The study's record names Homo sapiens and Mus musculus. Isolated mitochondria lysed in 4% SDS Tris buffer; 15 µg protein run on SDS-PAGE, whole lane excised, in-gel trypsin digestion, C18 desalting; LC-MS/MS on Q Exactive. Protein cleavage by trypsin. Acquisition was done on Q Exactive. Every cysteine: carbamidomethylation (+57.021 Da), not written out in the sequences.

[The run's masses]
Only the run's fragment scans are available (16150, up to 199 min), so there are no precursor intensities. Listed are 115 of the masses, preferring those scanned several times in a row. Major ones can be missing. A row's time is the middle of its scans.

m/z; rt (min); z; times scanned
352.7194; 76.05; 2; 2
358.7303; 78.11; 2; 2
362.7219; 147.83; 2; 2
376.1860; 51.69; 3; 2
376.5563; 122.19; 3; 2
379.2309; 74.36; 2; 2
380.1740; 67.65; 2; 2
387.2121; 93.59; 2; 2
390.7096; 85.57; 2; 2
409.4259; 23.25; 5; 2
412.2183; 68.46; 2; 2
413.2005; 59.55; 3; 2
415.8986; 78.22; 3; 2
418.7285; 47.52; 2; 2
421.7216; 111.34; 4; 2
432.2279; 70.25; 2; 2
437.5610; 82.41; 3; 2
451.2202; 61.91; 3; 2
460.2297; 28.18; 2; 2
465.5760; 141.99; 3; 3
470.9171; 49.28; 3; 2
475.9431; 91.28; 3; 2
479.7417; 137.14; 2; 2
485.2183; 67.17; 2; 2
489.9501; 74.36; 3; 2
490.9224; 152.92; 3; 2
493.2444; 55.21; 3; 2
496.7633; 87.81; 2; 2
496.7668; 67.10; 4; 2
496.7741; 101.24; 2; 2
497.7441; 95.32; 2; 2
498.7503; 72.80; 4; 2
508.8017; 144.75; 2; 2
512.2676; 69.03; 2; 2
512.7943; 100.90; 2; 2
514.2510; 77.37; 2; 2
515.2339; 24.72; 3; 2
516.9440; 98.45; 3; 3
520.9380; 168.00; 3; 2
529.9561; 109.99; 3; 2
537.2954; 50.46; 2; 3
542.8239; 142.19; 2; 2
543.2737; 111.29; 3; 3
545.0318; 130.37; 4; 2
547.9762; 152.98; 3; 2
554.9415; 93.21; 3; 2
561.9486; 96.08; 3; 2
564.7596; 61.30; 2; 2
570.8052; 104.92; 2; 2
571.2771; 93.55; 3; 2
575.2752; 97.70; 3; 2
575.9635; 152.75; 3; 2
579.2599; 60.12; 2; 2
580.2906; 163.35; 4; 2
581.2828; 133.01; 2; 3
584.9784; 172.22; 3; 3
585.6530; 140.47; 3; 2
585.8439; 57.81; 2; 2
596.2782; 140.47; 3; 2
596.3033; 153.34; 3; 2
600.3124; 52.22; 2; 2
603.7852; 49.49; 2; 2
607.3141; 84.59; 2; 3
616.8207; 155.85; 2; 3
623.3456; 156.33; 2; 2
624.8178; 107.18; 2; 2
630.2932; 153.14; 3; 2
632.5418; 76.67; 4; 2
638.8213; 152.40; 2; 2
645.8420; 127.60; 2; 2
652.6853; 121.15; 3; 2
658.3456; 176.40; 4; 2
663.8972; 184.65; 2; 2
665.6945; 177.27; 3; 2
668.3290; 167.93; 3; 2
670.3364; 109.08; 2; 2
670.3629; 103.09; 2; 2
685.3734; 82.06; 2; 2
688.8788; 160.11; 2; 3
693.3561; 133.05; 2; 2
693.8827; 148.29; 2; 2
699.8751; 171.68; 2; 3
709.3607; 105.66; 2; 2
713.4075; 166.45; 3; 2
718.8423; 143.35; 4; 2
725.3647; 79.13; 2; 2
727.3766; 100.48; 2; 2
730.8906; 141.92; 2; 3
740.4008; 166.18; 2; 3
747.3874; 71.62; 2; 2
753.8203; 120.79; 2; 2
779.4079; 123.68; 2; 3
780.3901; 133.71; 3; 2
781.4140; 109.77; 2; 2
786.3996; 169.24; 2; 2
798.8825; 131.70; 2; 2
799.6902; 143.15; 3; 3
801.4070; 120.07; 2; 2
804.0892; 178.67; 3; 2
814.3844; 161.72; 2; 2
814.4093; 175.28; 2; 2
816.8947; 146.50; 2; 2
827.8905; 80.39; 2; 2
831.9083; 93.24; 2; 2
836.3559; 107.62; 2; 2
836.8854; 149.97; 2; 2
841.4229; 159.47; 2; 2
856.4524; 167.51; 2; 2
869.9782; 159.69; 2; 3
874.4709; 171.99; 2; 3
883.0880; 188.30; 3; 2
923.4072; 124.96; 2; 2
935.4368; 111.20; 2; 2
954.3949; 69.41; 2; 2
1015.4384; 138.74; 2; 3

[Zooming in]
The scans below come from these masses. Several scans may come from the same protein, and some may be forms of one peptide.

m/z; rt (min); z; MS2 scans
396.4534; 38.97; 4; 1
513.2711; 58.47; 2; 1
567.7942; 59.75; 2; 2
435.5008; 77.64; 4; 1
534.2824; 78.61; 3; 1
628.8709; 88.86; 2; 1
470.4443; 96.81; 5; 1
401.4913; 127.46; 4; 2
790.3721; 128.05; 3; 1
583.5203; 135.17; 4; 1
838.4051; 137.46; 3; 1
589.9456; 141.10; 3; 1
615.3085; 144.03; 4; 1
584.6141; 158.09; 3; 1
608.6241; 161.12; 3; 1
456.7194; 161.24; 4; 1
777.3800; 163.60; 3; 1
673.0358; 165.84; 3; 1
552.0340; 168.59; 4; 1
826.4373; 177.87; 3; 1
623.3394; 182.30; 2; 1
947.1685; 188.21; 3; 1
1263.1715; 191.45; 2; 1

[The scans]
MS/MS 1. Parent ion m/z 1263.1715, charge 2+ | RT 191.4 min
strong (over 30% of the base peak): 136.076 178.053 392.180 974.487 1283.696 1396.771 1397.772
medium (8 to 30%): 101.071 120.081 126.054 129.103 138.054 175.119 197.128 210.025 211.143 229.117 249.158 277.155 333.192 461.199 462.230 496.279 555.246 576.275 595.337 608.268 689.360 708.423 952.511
Peptide call: LYDLYSFQVIPVIGEVIAGDWK
Confidence in the match: 75%
Runners-up: LYDLYSFQVIPVLGEVIAGDWK (15%)
Mass alone cannot separate the I and L versions.
Source protein: 2-methoxy-6-polyprenyl-1,4-benzoquinol methylase, mitochondrial (Coq5, Q9CXI0)
Annotation for the first candidate: 101.071 = imm(Q) | 120.081 = imm(F) | 129.103 = y1-H2O | 136.076 = imm(Y) | 197.128 = int. PV | 211.143 = int. IP | 229.117 = int. DL | 249.158 = a2 | 277.155 = b2 | 333.192 = y2 | 392.180 = b3 | 462.230 = int. SFQV | 555.246 = int. YDLY | 576.275 = y5 | 689.360 = y6 | 974.487 = y9 | 1283.696 = y12 | 1396.771 = y13 | 1397.772 = y13 13C

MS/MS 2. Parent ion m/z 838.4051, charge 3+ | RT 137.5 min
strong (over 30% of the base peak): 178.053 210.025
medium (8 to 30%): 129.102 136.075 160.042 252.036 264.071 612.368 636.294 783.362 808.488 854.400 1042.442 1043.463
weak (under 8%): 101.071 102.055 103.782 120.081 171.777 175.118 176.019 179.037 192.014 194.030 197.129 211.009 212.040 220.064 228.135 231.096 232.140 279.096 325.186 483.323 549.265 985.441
Peptide call: KQLIEPVQYDEQGMAFSTSEGR
Confidence in the match: 99%
Source protein: Small ribosomal subunit protein uS9m (Mrps9, Q9D7N3)
Annotation: 101.071 = imm(Q) | 102.055 = imm(E) | 120.081 = b2-H2O^2 | 136.075 = imm(Y) | 175.118 = y1 | 232.140 = y2 | 325.186 = int. PVQ | 483.323 = b4 | 549.265 = y5 | 612.368 = b5 | 636.294 = y6 | 783.362 = y7 | 808.488 = b7 | 854.400 = y8 | 985.441 = y9

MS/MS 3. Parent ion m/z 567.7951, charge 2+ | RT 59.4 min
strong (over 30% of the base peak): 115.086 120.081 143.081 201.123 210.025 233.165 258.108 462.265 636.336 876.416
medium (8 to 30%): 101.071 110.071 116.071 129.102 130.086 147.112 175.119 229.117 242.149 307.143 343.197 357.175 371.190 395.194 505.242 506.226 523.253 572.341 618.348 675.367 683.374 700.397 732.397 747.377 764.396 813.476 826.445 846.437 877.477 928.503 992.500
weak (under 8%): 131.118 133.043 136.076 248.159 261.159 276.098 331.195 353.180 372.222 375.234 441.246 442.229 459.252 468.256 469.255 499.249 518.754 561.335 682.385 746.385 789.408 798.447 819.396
Peptide call: AADLQIQM[+15.9949]TK
Confidence in the match: 99%
Source protein: Branched-chain-amino-acid aminotransferase, mitochondrial (Bcat2, O35855)
Annotation: 101.071 = imm(Q) | 115.086 = a2 | 129.102 = y1-H2O | 130.086 = y1-NH3 | 143.081 = b2 | 147.112 = y1 | 201.123 = int. DL-CO | 229.117 = int. DL | 242.149 = int. LQ | 248.159 = y2 | 258.108 = b3 | 276.098 = int. QM[+15.9949] | 331.195 = y3-CH4SO | 343.197 = a4 | 353.180 = b4-H2O | 357.175 = int. DLQ | 371.190 = b4 | 395.194 = y3 | 459.252 = y4-CH4SO | 499.249 = b5 | 505.242 = y4-H2O | 506.226 = y4-NH3 | 523.253 = y4 | 572.341 = y5-CH4SO | 636.336 = y5 | 700.397 = y6-CH4SO | 746.385 = y6-H2O | 764.396 = y6 | 813.476 = y7-CH4SO | 877.477 = y7 | 928.503 = y8-CH4SO | 992.500 = y8

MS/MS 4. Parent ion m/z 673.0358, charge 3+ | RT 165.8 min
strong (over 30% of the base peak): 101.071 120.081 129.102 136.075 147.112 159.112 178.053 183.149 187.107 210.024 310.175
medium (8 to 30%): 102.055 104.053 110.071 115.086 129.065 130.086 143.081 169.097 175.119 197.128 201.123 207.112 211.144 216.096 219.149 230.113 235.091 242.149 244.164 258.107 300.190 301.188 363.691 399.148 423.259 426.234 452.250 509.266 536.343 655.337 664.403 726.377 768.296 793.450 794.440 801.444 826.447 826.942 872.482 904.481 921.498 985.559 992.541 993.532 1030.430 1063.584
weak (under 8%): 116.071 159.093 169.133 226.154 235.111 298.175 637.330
Peptide call: SVLPISQTQAAQEGALLYK
Confidence in the match: 99%
Source protein: Protein 4.2 (Epb42, P49222)
Annotation: 101.071 = imm(Q) | 102.055 = imm(E) | 115.086 = int. AA-CO | 129.065 = int. GA | 129.102 = y1-H2O | 130.086 = y1-NH3 | 136.075 = imm(Y) | 143.081 = int. AA | 147.112 = y1 | 159.112 = a2 | 169.097 = b2-H2O | 183.149 = int. LP-CO | 187.107 = b2 | 201.123 = int. IS | 211.144 = int. LP | 216.096 = int. SQ | 230.113 = int. QT | 242.149 = int. GAL | 258.107 = int. QE | 298.175 = int. PIS | 300.190 = b3 | 310.175 = y2 | 423.259 = y3 | 426.234 = int. PISQ | 452.250 = y8-H2O^2 | 536.343 = y4 | 655.337 = int. PISQTQ | 664.403 = y6 | 793.450 = y7 | 904.481 = y8-NH3 | 921.498 = y8 | 992.541 = y9 | 1063.584 = y10

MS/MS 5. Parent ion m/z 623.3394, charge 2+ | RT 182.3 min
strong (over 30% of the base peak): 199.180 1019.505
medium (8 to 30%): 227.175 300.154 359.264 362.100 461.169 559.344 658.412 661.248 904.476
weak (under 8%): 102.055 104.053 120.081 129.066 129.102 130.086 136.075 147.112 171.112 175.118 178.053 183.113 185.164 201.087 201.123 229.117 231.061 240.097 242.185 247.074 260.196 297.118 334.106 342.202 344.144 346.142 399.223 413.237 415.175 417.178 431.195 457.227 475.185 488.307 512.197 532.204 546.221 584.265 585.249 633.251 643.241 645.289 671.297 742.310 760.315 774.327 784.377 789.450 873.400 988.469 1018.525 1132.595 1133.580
Peptide call: LLDMDGIIVEK
Confidence in the match: 90%
Runners-up: LLDDMGIIVEK (5%)
The order of two neighbouring residues is in doubt.
Source protein: Eukaryotic translation initiation factor 3 subunit A (Eif3a, P23116)
Annotation for the first candidate: 102.055 = imm(E) | 104.053 = imm(M) | 129.102 = y1-H2O | 130.086 = y1-NH3 | 147.112 = y1 | 171.112 = int. GI | 199.180 = a2 | 201.123 = int. LD-CO | 227.175 = b2 | 229.117 = int. LD | 247.074 = int. DM | 342.202 = b3 | 362.100 = int. DMD | 399.223 = int. DGII | 417.178 = int. MDGI | 475.185 = int. LDMD | 488.307 = y4 | 645.289 = b6 | 658.412 = y6 | 904.476 = y8 | 1019.505 = y9 | 1132.595 = y10

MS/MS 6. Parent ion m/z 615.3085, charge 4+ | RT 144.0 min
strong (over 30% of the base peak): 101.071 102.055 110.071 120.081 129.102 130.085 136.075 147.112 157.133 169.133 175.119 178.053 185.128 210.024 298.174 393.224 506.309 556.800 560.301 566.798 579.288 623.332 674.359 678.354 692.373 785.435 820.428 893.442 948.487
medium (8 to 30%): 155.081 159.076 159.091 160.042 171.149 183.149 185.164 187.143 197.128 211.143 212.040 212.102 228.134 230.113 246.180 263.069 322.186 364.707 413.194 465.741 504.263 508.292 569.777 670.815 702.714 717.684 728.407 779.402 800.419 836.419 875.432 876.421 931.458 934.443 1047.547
Peptide call: KM[+15.9949]HPLPGTQLLDM[+15.9949]AGGTGDIAFR
Confidence in the match: 99%
Source protein: 2-methoxy-6-polyprenyl-1,4-benzoquinol methylase, mitochondrial (Coq5, Q9CXI0)
Annotation: 101.071 = imm(Q) | 110.071 = imm(H) | 120.081 = imm(F) | 175.119 = y1 | 322.186 = y2 | 393.224 = y3 | 413.194 = b3 | 506.309 = y4 | 560.301 = b10^2 | 623.332 = b5 | 674.359 = b12^2 | 678.354 = y6 | 779.402 = y7 | 836.419 = y8 | 875.432 = y9-H2O | 876.421 = y9-NH3 | 893.442 = y9

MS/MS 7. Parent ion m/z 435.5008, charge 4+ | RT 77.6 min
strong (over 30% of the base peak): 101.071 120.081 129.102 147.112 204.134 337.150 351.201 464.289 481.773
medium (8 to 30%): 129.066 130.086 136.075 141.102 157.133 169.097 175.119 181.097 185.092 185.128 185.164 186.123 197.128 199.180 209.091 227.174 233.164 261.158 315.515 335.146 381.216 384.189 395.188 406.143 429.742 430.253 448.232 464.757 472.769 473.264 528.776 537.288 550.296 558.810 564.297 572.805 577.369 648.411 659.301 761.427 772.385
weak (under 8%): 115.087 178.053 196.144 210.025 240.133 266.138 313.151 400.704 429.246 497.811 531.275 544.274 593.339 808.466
Peptide call: EPQKKPAPSQALLFGK
Confidence in the match: 90%
Source protein: Branched-chain-amino-acid aminotransferase, mitochondrial (Bcat2, O35855)
Annotation: 101.071 = imm(Q) | 120.081 = imm(F) | 129.102 = y1-H2O | 130.086 = y1-NH3 | 141.102 = int. PA-CO | 147.112 = y1 | 157.133 = int. AL-CO | 169.097 = int. PA | 185.092 = int. PS | 185.128 = int. AL | 186.123 = y2-H2O | 199.180 = int. LL-CO | 204.134 = y2 | 209.091 = b2-H2O | 227.174 = int. LL | 233.164 = int. LF-CO | 261.158 = int. LF | 313.151 = int. PSQ | 337.150 = b3-H2O | 351.201 = y3 | 381.216 = b7-H2O^2 | 384.189 = int. APSQ | 429.742 = b8-H2O^2 | 464.289 = y4 | 473.264 = b9-H2O^2 | 537.288 = b10-H2O^2 | 572.805 = b11-H2O^2 | 577.369 = y5 | 593.339 = b5-H2O | 648.411 = y6 | 761.427 = b7-H2O

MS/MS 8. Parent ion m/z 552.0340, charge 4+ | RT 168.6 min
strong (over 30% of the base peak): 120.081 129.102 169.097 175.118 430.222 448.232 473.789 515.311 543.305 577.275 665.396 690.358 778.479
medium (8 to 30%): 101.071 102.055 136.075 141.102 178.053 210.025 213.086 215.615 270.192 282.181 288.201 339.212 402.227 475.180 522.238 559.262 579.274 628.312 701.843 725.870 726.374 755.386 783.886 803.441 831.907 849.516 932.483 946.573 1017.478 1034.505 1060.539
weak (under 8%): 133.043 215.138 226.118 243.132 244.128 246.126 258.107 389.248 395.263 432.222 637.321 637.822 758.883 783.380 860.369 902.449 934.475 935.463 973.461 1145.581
Peptide call: RLCLPDFDKQELLECIR
Confidence in the match: 99%
Source protein: Branched-chain-amino-acid aminotransferase, mitochondrial (Bcat2, O35855)
Annotation: 101.071 = imm(Q) | 102.055 = imm(E) | 120.081 = imm(F) | 133.043 = imm(C(cam)) | 175.118 = y1 | 213.086 = int. PD | 215.138 = int. EL-CO | 215.615 = b3^2 | 243.132 = int. EL | 244.128 = int. DK | 258.107 = int. QE | 270.192 = b2 | 288.201 = y2 | 402.227 = y6^2 | 430.222 = b3 | 448.232 = y3 | 475.180 = int. PDFD | 515.311 = a4 | 543.305 = b4 | 559.262 = y4-H2O | 577.275 = y4 | 628.312 = b10-H2O^2 | 637.321 = b10^2 | 637.822 = b10^2 13C | 690.358 = y5 | 701.843 = b11^2 | 725.870 = y11^2 | 726.374 = y11^2 13C | 755.386 = b6 | 783.380 = y12^2 | 783.886 = y12^2 13C | 803.441 = y6 | 831.907 = y13^2 | 902.449 = b7 | 932.483 = y7 | 1017.478 = b8 | 1060.539 = y8 | 1145.581 = b9

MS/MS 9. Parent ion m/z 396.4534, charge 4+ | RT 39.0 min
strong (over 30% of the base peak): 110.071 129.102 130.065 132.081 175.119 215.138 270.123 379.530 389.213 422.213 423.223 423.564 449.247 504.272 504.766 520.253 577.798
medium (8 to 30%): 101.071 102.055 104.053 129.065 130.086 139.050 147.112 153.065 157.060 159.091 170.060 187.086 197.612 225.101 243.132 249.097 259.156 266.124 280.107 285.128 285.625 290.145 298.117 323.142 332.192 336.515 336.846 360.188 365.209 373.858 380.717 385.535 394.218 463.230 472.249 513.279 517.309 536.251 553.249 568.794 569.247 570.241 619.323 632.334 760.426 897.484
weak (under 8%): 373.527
Peptide call: EWLEQHKDKVDR
Confidence in the match: 99%
Source protein: ADP-ribose glycohydrolase MACROD1 (Macrod1, Q922B1)
Annotation: 101.071 = imm(Q) | 102.055 = a1 | 110.071 = imm(H) | 159.091 = imm(W) | 175.119 = y1 | 259.156 = y4^2 | 290.145 = y2 | 298.117 = b2-H2O | 380.717 = y6^2 | 385.535 = y9^3 | 389.213 = y3 | 394.218 = int. QHK | 423.223 = y10^3 | 449.247 = y7^2 | 504.272 = y8-H2O^2 | 504.766 = y8-NH3^2 | 513.279 = y8^2 | 517.309 = y4 | 568.794 = y9-H2O^2 | 577.798 = y9^2 | 632.334 = y5 | 760.426 = y6 | 897.484 = y7

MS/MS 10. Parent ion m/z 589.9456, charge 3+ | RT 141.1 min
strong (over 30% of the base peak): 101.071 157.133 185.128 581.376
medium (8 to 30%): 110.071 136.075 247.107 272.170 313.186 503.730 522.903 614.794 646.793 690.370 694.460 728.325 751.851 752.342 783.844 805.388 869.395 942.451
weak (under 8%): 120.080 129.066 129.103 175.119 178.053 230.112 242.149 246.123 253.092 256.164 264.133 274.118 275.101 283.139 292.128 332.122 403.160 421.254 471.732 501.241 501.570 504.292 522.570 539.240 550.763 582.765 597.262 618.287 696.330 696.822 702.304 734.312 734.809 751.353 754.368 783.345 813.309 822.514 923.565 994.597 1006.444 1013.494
Peptide call: AIQYGASAHDWM[+15.9949]FRV
Confidence in the match: 99%
Source protein: Branched-chain-amino-acid aminotransferase, mitochondrial (Bcat2, O35855)
Annotation: 101.071 = imm(Q) | 110.071 = imm(H) | 120.080 = imm(F) | 129.066 = int. GA | 136.075 = imm(Y) | 157.133 = a2 | 185.128 = b2 | 230.112 = int. ASA | 242.149 = int. IQ | 253.092 = int. HD | 264.133 = int. QY-CO | 292.128 = int. QY | 313.186 = b3 | 421.254 = y3 | 471.732 = y7-CH4SO^2 | 503.730 = y7^2 | 504.292 = y4-CH4SO | 550.763 = y9-CH4SO^2 | 582.765 = y9^2 | 614.794 = y11-CH4SO^2 | 618.287 = y10^2 | 646.793 = y11^2 | 690.370 = y5-CH4SO | 696.330 = y12-CH4SO^2 | 728.325 = y12^2 | 754.368 = y5 | 783.345 = y13-H2O^2 | 783.844 = y13-NH3^2 | 869.395 = y6 | 942.451 = y7-CH4SO | 1006.444 = y7 | 1013.494 = y8-CH4SO
Another precursor seems to contribute: ALATQLPVIPR [z=2] - 175.119 = y1 | 256.164 = b3 | 272.170 = y2 | 581.376 = y5 | 694.460 = y6 | 822.514 = y7 | 923.565 = y8 | 994.597 = y9

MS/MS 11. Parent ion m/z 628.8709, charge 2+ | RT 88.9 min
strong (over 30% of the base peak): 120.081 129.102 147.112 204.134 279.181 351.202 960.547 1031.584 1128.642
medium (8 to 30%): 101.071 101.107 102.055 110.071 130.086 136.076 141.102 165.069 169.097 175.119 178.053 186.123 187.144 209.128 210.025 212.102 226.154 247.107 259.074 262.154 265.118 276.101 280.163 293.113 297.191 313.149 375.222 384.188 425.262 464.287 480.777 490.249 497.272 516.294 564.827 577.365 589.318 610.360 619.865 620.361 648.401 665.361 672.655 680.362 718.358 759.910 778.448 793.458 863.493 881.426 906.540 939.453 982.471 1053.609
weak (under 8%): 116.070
Against scan 7, this peptide measures about 482.25 Da lighter. Recurring here: scan 7's y1, y2, y3, y4, y5 and y6.
Peptide call: KPAPSQALLFGK
Confidence in the match: 99%
Source protein: Branched-chain-amino-acid aminotransferase, mitochondrial (Bcat2, O35855)
Annotation: 101.071 = imm(Q) | 101.107 = a1 | 120.081 = imm(F) | 129.102 = y1-H2O | 130.086 = y1-NH3 | 141.102 = int. PA-CO | 147.112 = y1 | 169.097 = int. PA | 186.123 = y2-H2O | 204.134 = y2 | 209.128 = b2-NH3 | 226.154 = b2 | 279.181 = b3-H2O | 280.163 = b3-NH3 | 297.191 = b3 | 313.149 = int. PSQ | 351.202 = y3 | 384.188 = int. APSQ | 464.287 = y4 | 480.777 = y9^2 | 497.272 = int. PSQAL | 516.294 = y10^2 | 564.827 = y11^2 | 577.365 = y5 | 619.865 = p-H2O^2 | 620.361 = p-NH3^2 | 648.401 = y6 | 680.362 = b7 | 793.458 = b8 | 863.493 = y8 | 906.540 = b9 | 960.547 = y9 | 1031.584 = y10 | 1053.609 = b10 | 1128.642 = y11

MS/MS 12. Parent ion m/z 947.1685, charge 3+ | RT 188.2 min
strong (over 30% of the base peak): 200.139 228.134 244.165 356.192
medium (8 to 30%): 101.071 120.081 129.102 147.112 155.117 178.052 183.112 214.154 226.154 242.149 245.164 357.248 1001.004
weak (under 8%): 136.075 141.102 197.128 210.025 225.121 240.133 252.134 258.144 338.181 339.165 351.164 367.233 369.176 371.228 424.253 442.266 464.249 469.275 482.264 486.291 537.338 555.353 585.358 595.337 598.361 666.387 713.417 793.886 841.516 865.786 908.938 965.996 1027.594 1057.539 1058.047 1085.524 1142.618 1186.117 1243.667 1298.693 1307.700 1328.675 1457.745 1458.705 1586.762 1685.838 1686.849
Peptide call: NIQLGSLIALMVEEGEDWKQVEIPK
Confidence in the match: 99%
Source protein: Pyruvate dehydrogenase protein X component, mitochondrial (Pdhx, Q8BKZ9)
Annotation: 101.071 = imm(Q) | 129.102 = y1-H2O | 147.112 = y1 | 200.139 = a2 | 214.154 = int. IQ-CO | 226.154 = y2-H2O | 228.134 = b2 | 240.133 = int. LGS-H2O | 242.149 = int. IQ | 244.165 = y2 | 258.144 = int. LGS | 338.181 = b3-H2O | 339.165 = b3-NH3 | 356.192 = b3 | 357.248 = y3 | 371.228 = int. LGSL | 469.275 = b4 | 486.291 = y4 | 585.358 = y5 | 713.417 = y6 | 793.886 = y13^2 | 841.516 = y7 | 908.938 = y15^2 | 1001.004 = y17^2 | 1027.594 = y8 | 1057.539 = y18^2 | 1058.047 = y18^2 13C | 1142.618 = y9 | 1186.117 = y21^2 | 1328.675 = y11 | 1586.762 = y13 | 1685.838 = y14 | 1686.849 = y14 13C

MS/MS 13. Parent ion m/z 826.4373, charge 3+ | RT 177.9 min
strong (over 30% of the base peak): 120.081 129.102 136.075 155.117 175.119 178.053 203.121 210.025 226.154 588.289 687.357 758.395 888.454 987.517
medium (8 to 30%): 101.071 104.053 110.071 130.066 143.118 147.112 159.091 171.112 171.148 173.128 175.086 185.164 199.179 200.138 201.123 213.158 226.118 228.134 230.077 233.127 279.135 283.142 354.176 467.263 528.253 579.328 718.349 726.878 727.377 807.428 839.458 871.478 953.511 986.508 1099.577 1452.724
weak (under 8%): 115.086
Peptide call: VMDNLNLPKPQQIDIAVPANMR
Confidence in the match: 90%
Source protein: Persulfide dioxygenase ETHE1, mitochondrial (Ethe1, Q9DCM0)
Annotation: 101.071 = imm(Q) | 104.053 = imm(M) | 175.119 = y1 | 203.121 = a2 | 283.142 = int. PAN | 354.176 = int. PQQ | 467.263 = int. PQQI | 588.289 = y5 | 687.357 = y6 | 726.878 = y13^2 | 727.377 = y13^2 13C | 758.395 = y7 | 839.458 = y15^2 | 871.478 = y8 | 986.508 = y9 | 1099.577 = y10

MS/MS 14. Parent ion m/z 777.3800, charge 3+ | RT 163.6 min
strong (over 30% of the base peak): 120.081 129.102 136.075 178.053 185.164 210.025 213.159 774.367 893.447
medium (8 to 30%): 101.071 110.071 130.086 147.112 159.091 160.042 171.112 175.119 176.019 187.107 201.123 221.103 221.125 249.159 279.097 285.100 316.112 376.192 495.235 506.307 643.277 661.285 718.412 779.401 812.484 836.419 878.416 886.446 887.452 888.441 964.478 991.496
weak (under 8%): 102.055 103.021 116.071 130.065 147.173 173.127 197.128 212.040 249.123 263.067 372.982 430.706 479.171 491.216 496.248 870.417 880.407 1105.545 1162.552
Compared with scan 6, the neutral mass is about 128.09 Da lighter. Shared peaks include scan 6's y1, y4, y7, y8 and y9. Shifted by that mass, divided by the ion's charge: scan 6's b3 to 285.100 (b2 here), b5 to 495.235 (b4 here), b10^2 to 496.248 (b9^2 here).
Peptide call: M[+15.9949]HPLPGTQLLDM[+15.9949]AGGTGDIAFR
Confidence in the match: 90%
Source protein: 2-methoxy-6-polyprenyl-1,4-benzoquinol methylase, mitochondrial (Coq5, Q9CXI0)
Annotation: 101.071 = imm(Q) | 110.071 = imm(H) | 120.081 = imm(F) | 175.119 = y1 | 221.103 = b2-CH4SO | 285.100 = b2 | 376.192 = y3-NH3 | 430.706 = b8-H2O^2 | 495.235 = b4 | 496.248 = b9^2 | 506.307 = y4 | 779.401 = y7 | 836.419 = y8 | 878.416 = b8 | 893.447 = y9 | 964.478 = y10 | 991.496 = b9

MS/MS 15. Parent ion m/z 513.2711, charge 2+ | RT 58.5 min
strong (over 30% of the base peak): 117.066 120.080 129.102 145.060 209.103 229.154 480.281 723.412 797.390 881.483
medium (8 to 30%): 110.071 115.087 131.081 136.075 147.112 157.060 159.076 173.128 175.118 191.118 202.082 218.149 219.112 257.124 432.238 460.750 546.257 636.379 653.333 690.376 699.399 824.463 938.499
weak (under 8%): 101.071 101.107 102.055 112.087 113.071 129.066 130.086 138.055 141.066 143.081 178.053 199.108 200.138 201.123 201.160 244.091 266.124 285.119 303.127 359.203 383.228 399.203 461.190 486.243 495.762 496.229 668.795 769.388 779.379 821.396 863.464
Peptide call: SGGTSRPPGPL
Confidence in the match: 99%
Source protein: H-2 class II histocompatibility antigen, A-Q alpha chain (H2-Aa, P04227)
Annotation: 112.087 = imm(R-NH3) | 117.066 = a2 | 131.081 = int. GT-CO | 141.066 = int. GT-H2O | 145.060 = b2 | 159.076 = int. GT | 202.082 = b3 | 229.154 = y2 | 285.119 = b4-H2O | 303.127 = b4 | 383.228 = y4 | 399.203 = b9^2 | 432.238 = y9-H2O^2 | 460.750 = y10-H2O^2 | 480.281 = y5 | 546.257 = b6 | 636.379 = y6 | 723.412 = y7 | 769.388 = a9 | 779.379 = b9-H2O | 797.390 = b9 | 824.463 = y8 | 863.464 = y9-H2O | 881.483 = y9 | 938.499 = y10

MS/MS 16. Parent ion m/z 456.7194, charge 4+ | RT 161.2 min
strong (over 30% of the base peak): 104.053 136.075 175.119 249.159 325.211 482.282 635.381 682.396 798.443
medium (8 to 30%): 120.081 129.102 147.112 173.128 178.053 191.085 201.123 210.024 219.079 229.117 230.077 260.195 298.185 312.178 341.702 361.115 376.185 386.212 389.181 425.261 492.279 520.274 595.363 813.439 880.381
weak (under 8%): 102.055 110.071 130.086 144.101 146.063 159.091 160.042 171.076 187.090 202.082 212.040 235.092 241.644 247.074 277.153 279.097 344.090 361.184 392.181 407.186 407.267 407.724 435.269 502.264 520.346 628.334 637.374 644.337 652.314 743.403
Peptide call: KYDLMNDMMSLGIHR
Confidence in the match: 99%
Source protein: 2-methoxy-6-polyprenyl-1,4-benzoquinol methylase, mitochondrial (Coq5, Q9CXI0)
Annotation: 104.053 = imm(M) | 110.071 = imm(H) | 136.075 = imm(Y) | 173.128 = int. SL-CO | 175.119 = y1 | 191.085 = int. MS-CO | 201.123 = int. SL | 202.082 = int. ND-CO | 219.079 = int. MS | 229.117 = int. DL | 230.077 = int. ND | 241.644 = y4^2 | 247.074 = int. DM | 279.097 = int. YD | 298.185 = y5^2 | 312.178 = y2 | 341.702 = y6^2 | 361.115 = int. MND | 389.181 = b3-H2O | 392.181 = int. YDL | 407.186 = b3 | 425.261 = y3 | 482.282 = y4 | 492.279 = a4 | 502.264 = b4-H2O | 520.274 = b4 | 595.363 = y5 | 682.396 = y6 | 813.439 = y7 | 880.381 = b7

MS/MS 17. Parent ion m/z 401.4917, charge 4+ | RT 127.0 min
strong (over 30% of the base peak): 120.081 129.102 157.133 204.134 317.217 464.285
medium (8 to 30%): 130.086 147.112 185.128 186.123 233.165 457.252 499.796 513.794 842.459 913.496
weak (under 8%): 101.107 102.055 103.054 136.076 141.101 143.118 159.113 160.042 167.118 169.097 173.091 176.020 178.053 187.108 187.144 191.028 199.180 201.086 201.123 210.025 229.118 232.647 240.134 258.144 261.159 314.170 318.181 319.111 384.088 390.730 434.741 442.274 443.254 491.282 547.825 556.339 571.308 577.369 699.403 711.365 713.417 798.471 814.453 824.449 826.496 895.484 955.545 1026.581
Peptide call: LAEKEKVDLLFLGK
Confidence in the match: 99%
Source protein: Electron transfer flavoprotein subunit beta (Etfb, Q9DCW4)
Annotation: 101.107 = imm(K) | 102.055 = imm(E) | 120.081 = imm(F) | 129.102 = y1-H2O | 130.086 = y1-NH3 | 147.112 = y1 | 157.133 = a2 | 159.113 = y3^2 | 167.118 = b2-H2O | 173.091 = int. AE-CO | 185.128 = b2 | 186.123 = y2-H2O | 187.108 = y2-NH3 | 201.086 = int. AE | 201.123 = int. DL-CO | 204.134 = y2 | 229.118 = int. DL | 232.647 = y4^2 | 233.165 = int. LF-CO | 240.134 = int. EK-H2O | 258.144 = int. EK | 261.159 = int. LF | 314.170 = b3 | 317.217 = y3 | 318.181 = int. FLG | 390.730 = b7-H2O^2 | 457.252 = b8^2 | 464.285 = y4 | 513.794 = b9^2 | 571.308 = b5 | 577.369 = y5 | 699.403 = b6 | 798.471 = b7 | 895.484 = b8-H2O | 913.496 = b8 | 1026.581 = b9

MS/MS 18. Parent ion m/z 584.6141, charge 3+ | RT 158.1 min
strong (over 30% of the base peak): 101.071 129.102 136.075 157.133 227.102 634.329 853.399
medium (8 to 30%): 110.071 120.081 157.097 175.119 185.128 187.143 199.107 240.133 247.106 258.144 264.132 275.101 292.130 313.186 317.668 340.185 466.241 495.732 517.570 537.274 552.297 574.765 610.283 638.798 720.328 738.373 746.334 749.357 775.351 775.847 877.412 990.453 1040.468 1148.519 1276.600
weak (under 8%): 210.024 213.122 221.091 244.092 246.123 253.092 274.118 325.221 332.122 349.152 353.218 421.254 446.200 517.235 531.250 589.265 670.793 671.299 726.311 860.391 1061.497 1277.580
Against scan 10, the neutral mass is about 15.99 Da lighter. Recurring here: scan 10's b2, b3 and y3. Shifted by that mass, divided by the ion's charge: scan 10's y5 to 738.373, y6 to 853.399, y7 to 990.453, y7^2 to 495.732, y9^2 to 574.765.
Peptide call: AIQYGASAHDWMFRV
Confidence in the match: 99%
Source protein: Branched-chain-amino-acid aminotransferase, mitochondrial (Bcat2, O35855)
Annotation: 101.071 = imm(Q) | 110.071 = imm(H) | 120.081 = imm(F) | 136.075 = imm(Y) | 157.133 = a2 | 185.128 = b2 | 221.091 = int. YG | 253.092 = int. HD | 264.132 = int. QY-CO | 292.130 = int. QY | 313.186 = b3 | 421.254 = y3 | 495.732 = y7^2 | 531.250 = y8^2 | 552.297 = y4 | 574.765 = y9^2 | 610.283 = y10^2 | 638.798 = y11^2 | 720.328 = y12^2 | 738.373 = y5 | 775.351 = y13-H2O^2 | 775.847 = y13-NH3^2 | 853.399 = y6 | 990.453 = y7 | 1061.497 = y8 | 1148.519 = y9
Another precursor seems to contribute: GVTLPELYQDPAYQR [z=3] - 157.097 = b2 | 175.119 = y1 | 258.144 = b3 | 466.241 = y3 | 537.274 = y4 | 634.329 = y5 | 749.357 = y6 | 877.412 = y7

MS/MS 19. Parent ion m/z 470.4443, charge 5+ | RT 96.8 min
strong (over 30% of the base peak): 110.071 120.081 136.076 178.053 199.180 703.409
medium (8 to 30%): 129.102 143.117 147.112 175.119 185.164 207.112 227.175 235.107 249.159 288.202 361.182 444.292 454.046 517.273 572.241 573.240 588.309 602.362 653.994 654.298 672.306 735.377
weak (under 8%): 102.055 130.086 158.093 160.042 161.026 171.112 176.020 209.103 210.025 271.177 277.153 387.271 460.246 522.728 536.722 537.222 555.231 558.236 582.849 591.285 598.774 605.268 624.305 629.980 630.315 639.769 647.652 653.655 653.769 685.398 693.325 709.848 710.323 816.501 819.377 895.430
Peptide call: LLYAVNTHCHADHITGTGVLR
Confidence in the match: 99%
Source protein: Persulfide dioxygenase ETHE1, mitochondrial (Ethe1, Q9DCM0)
Annotation: 110.071 = imm(H) | 136.076 = imm(Y) | 143.117 = int. AV-CO | 158.093 = y1-NH3 | 171.112 = int. AV | 175.119 = y1 | 199.180 = a2 | 207.112 = int. YA-CO | 209.103 = int. HA | 227.175 = b2 | 235.107 = int. YA | 249.159 = int. LY-CO | 271.177 = y2-NH3 | 277.153 = int. LY | 288.202 = y2 | 387.271 = y3 | 444.292 = y4 | 602.362 = y6 | 629.980 = y17^3 | 630.315 = y17^3 13C | 653.655 = y18^3 | 653.994 = y18^3 13C | 685.398 = y7-H2O | 703.409 = y7 | 709.848 = y13-H2O^2

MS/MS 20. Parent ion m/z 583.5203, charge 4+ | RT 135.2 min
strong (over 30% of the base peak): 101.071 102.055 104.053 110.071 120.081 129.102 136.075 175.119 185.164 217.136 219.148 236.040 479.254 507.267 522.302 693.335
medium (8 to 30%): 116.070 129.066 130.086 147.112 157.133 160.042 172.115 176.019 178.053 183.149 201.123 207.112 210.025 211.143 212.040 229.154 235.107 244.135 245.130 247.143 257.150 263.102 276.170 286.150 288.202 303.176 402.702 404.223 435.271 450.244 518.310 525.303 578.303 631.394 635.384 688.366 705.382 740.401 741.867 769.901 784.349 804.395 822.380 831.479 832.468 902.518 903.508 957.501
Peptide call: KFPNQEDFKDM[+15.9949]IEDAGFQR
Confidence in the match: 99%
Source protein: 2-methoxy-6-polyprenyl-1,4-benzoquinol methylase, mitochondrial (Coq5, Q9CXI0)
Annotation: 101.071 = imm(Q) | 102.055 = imm(E) | 104.053 = imm(M) | 120.081 = imm(F) | 175.119 = y1 | 244.135 = b4^2 | 276.170 = b2 | 286.150 = y2-NH3 | 303.176 = y2 | 450.244 = y3 | 507.267 = y4 | 578.303 = y5 | 693.335 = y6 | 822.380 = y7

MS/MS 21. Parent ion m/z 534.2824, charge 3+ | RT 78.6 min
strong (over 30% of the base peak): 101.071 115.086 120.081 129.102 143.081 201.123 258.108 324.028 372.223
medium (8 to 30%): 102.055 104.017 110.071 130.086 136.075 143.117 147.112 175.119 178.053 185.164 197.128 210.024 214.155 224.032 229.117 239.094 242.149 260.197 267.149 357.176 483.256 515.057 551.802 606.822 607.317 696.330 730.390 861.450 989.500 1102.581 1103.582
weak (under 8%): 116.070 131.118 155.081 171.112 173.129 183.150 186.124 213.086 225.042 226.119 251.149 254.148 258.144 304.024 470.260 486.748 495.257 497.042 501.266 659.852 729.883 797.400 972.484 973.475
Relative to scan 3, the neutral mass is about 466.25 Da heavier. The peaks in common include that scan's b2, b3 and y1. Shifted by that mass: scan 3's y3 to 861.450 (y7 here), y4 to 989.500 (y8 here), y5 to 1102.581 (y9 here).
Peptide call: AADLQIQMTKEPQK
Confidence in the match: 99%
Source protein: Branched-chain-amino-acid aminotransferase, mitochondrial (Bcat2, O35855)
Annotation: 101.071 = imm(Q) | 102.055 = imm(E) | 115.086 = a2 | 129.102 = y1-H2O | 130.086 = y1-NH3 | 143.081 = b2 | 147.112 = y1 | 258.108 = b3 | 258.144 = y2-NH3 | 357.176 = int. DLQ | 372.223 = y3 | 470.260 = int. DLQI | 483.256 = y4-H2O | 486.748 = y8-NH3^2 | 495.257 = y8^2 | 501.266 = y4 | 551.802 = y9^2 | 606.822 = y10-H2O^2 | 607.317 = y10-NH3^2 | 729.883 = y12^2 | 861.450 = y7 | 972.484 = b9 | 989.500 = y8 | 1102.581 = y9 | 1103.582 = y9 13C

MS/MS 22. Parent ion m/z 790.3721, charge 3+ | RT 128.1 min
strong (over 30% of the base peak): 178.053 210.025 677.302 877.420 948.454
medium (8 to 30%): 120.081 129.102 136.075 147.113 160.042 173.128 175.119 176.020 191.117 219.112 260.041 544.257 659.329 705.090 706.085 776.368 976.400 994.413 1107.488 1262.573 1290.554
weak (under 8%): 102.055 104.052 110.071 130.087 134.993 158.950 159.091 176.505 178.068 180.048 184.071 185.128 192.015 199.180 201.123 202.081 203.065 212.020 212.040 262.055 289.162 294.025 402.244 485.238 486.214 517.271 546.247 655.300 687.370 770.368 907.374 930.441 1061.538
Peptide call: KYQNEEDSLGGSLATVCDINR
Confidence in the match: 99%
Source protein: 2-methoxy-6-polyprenyl-1,4-benzoquinol methylase, mitochondrial (Coq5, Q9CXI0)
Annotation: 102.055 = imm(E) | 136.075 = imm(Y) | 175.119 = y1 | 184.071 = int. GGS-H2O | 202.081 = int. GGS | 289.162 = y2 | 402.244 = y3 | 517.271 = y4 | 677.302 = y5 | 776.368 = y6 | 877.420 = y7 | 907.374 = b7 | 930.441 = y8-H2O | 948.454 = y8 | 976.400 = b8-H2O | 994.413 = b8 | 1061.538 = y9 | 1107.488 = b9 | 1290.554 = b12-H2O

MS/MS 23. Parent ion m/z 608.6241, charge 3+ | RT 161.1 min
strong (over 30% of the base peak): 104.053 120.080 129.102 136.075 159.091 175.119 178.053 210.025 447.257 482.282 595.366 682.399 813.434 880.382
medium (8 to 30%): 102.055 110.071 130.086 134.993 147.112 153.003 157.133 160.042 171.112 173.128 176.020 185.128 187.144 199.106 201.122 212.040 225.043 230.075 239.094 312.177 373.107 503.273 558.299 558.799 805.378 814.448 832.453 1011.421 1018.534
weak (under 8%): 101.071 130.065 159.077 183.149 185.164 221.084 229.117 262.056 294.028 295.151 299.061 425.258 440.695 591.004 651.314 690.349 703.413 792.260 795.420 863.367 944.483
Same neutral mass as scan 16, at another charge and at about the same time. Shared peaks include that scan's b7, y1, y2, y3, y4, y5, y6 and y7.
Peptide call: KYDLMNDMMSLGIHR
Confidence in the match: 99%
Source protein: 2-methoxy-6-polyprenyl-1,4-benzoquinol methylase, mitochondrial (Coq5, Q9CXI0)
Annotation: 104.053 = imm(M) | 110.071 = imm(H) | 136.075 = imm(Y) | 171.112 = int. LG | 173.128 = int. SL-CO | 175.119 = y1 | 201.122 = int. SL | 229.117 = int. DL | 230.075 = int. ND | 295.151 = y2-NH3 | 312.177 = y2 | 425.258 = y3 | 440.695 = b7^2 | 482.282 = y4 | 595.366 = y5 | 651.314 = b5 | 682.399 = y6 | 795.420 = y7-H2O | 813.434 = y7 | 880.382 = b7 | 944.483 = y8 | 1011.421 = b8

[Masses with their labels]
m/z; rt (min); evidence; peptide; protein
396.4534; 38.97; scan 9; EWLEQHKDKVDR; Macrod1
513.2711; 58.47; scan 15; SGGTSRPPGPL; H2-Aa
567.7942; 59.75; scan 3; AADLQIQM[+15.9949]TK; Bcat2
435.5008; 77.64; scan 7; EPQKKPAPSQALLFGK; Bcat2
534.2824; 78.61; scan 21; AADLQIQMTKEPQK; Bcat2
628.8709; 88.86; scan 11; KPAPSQALLFGK; Bcat2
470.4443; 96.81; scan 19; LLYAVNTHCHADHITGTGVLR; Ethe1
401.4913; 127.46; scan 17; LAEKEKVDLLFLGK; Etfb
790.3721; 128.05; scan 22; KYQNEEDSLGGSLATVCDINR; Coq5
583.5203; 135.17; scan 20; KFPNQEDFKDM[+15.9949]IEDAGFQR; Coq5
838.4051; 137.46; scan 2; KQLIEPVQYDEQGMAFSTSEGR; Mrps9
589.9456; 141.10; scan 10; AIQYGASAHDWM[+15.9949]FRV; Bcat2
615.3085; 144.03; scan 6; KM[+15.9949]HPLPGTQLLDM[+15.9949]AGGTGDIAFR; Coq5
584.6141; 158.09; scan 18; AIQYGASAHDWMFRV; Bcat2
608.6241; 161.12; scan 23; KYDLMNDMMSLGIHR; Coq5
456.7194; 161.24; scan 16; KYDLMNDMMSLGIHR; Coq5
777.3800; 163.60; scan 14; M[+15.9949]HPLPGTQLLDM[+15.9949]AGGTGDIAFR; Coq5
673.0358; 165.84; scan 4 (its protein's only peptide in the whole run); SVLPISQTQAAQEGALLYK; Epb42 (rests on one peptide)
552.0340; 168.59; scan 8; RLCLPDFDKQELLECIR; Bcat2
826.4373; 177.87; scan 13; VMDNLNLPKPQQIDIAVPANMR; Ethe1
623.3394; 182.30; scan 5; LLDMDGIIVEK; Eif3a
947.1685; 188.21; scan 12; NIQLGSLIALMVEEGEDWKQVEIPK; Pdhx
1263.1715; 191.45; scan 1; LYDLYSFQVIPVIGEVIAGDWK (I or L uncertain); Coq5

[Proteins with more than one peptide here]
- Scans 1, 6, 14, 16, 20, 22 and 23: 6 peptides of 2-methoxy-6-polyprenyl-1,4-benzoquinol methylase, mitochondrial (Coq5, Q9CXI0). These scans cover residues 78-92, 101-123, 154-174, 258-279 and 290-308 of its 327 residues.
- Scans 3, 7, 8, 10, 11, 18 and 21: 6 peptides of Branched-chain-amino-acid aminotransferase, mitochondrial (Bcat2, O35855). These scans cover residues 34-59, 134-150 and 379-393 of its 393 residues.
- Scans 13 and 19: 2 peptides of Persulfide dioxygenase ETHE1, mitochondrial (Ethe1, Q9DCM0). These scans cover residues 72-92 and 225-246 of its 254 residues.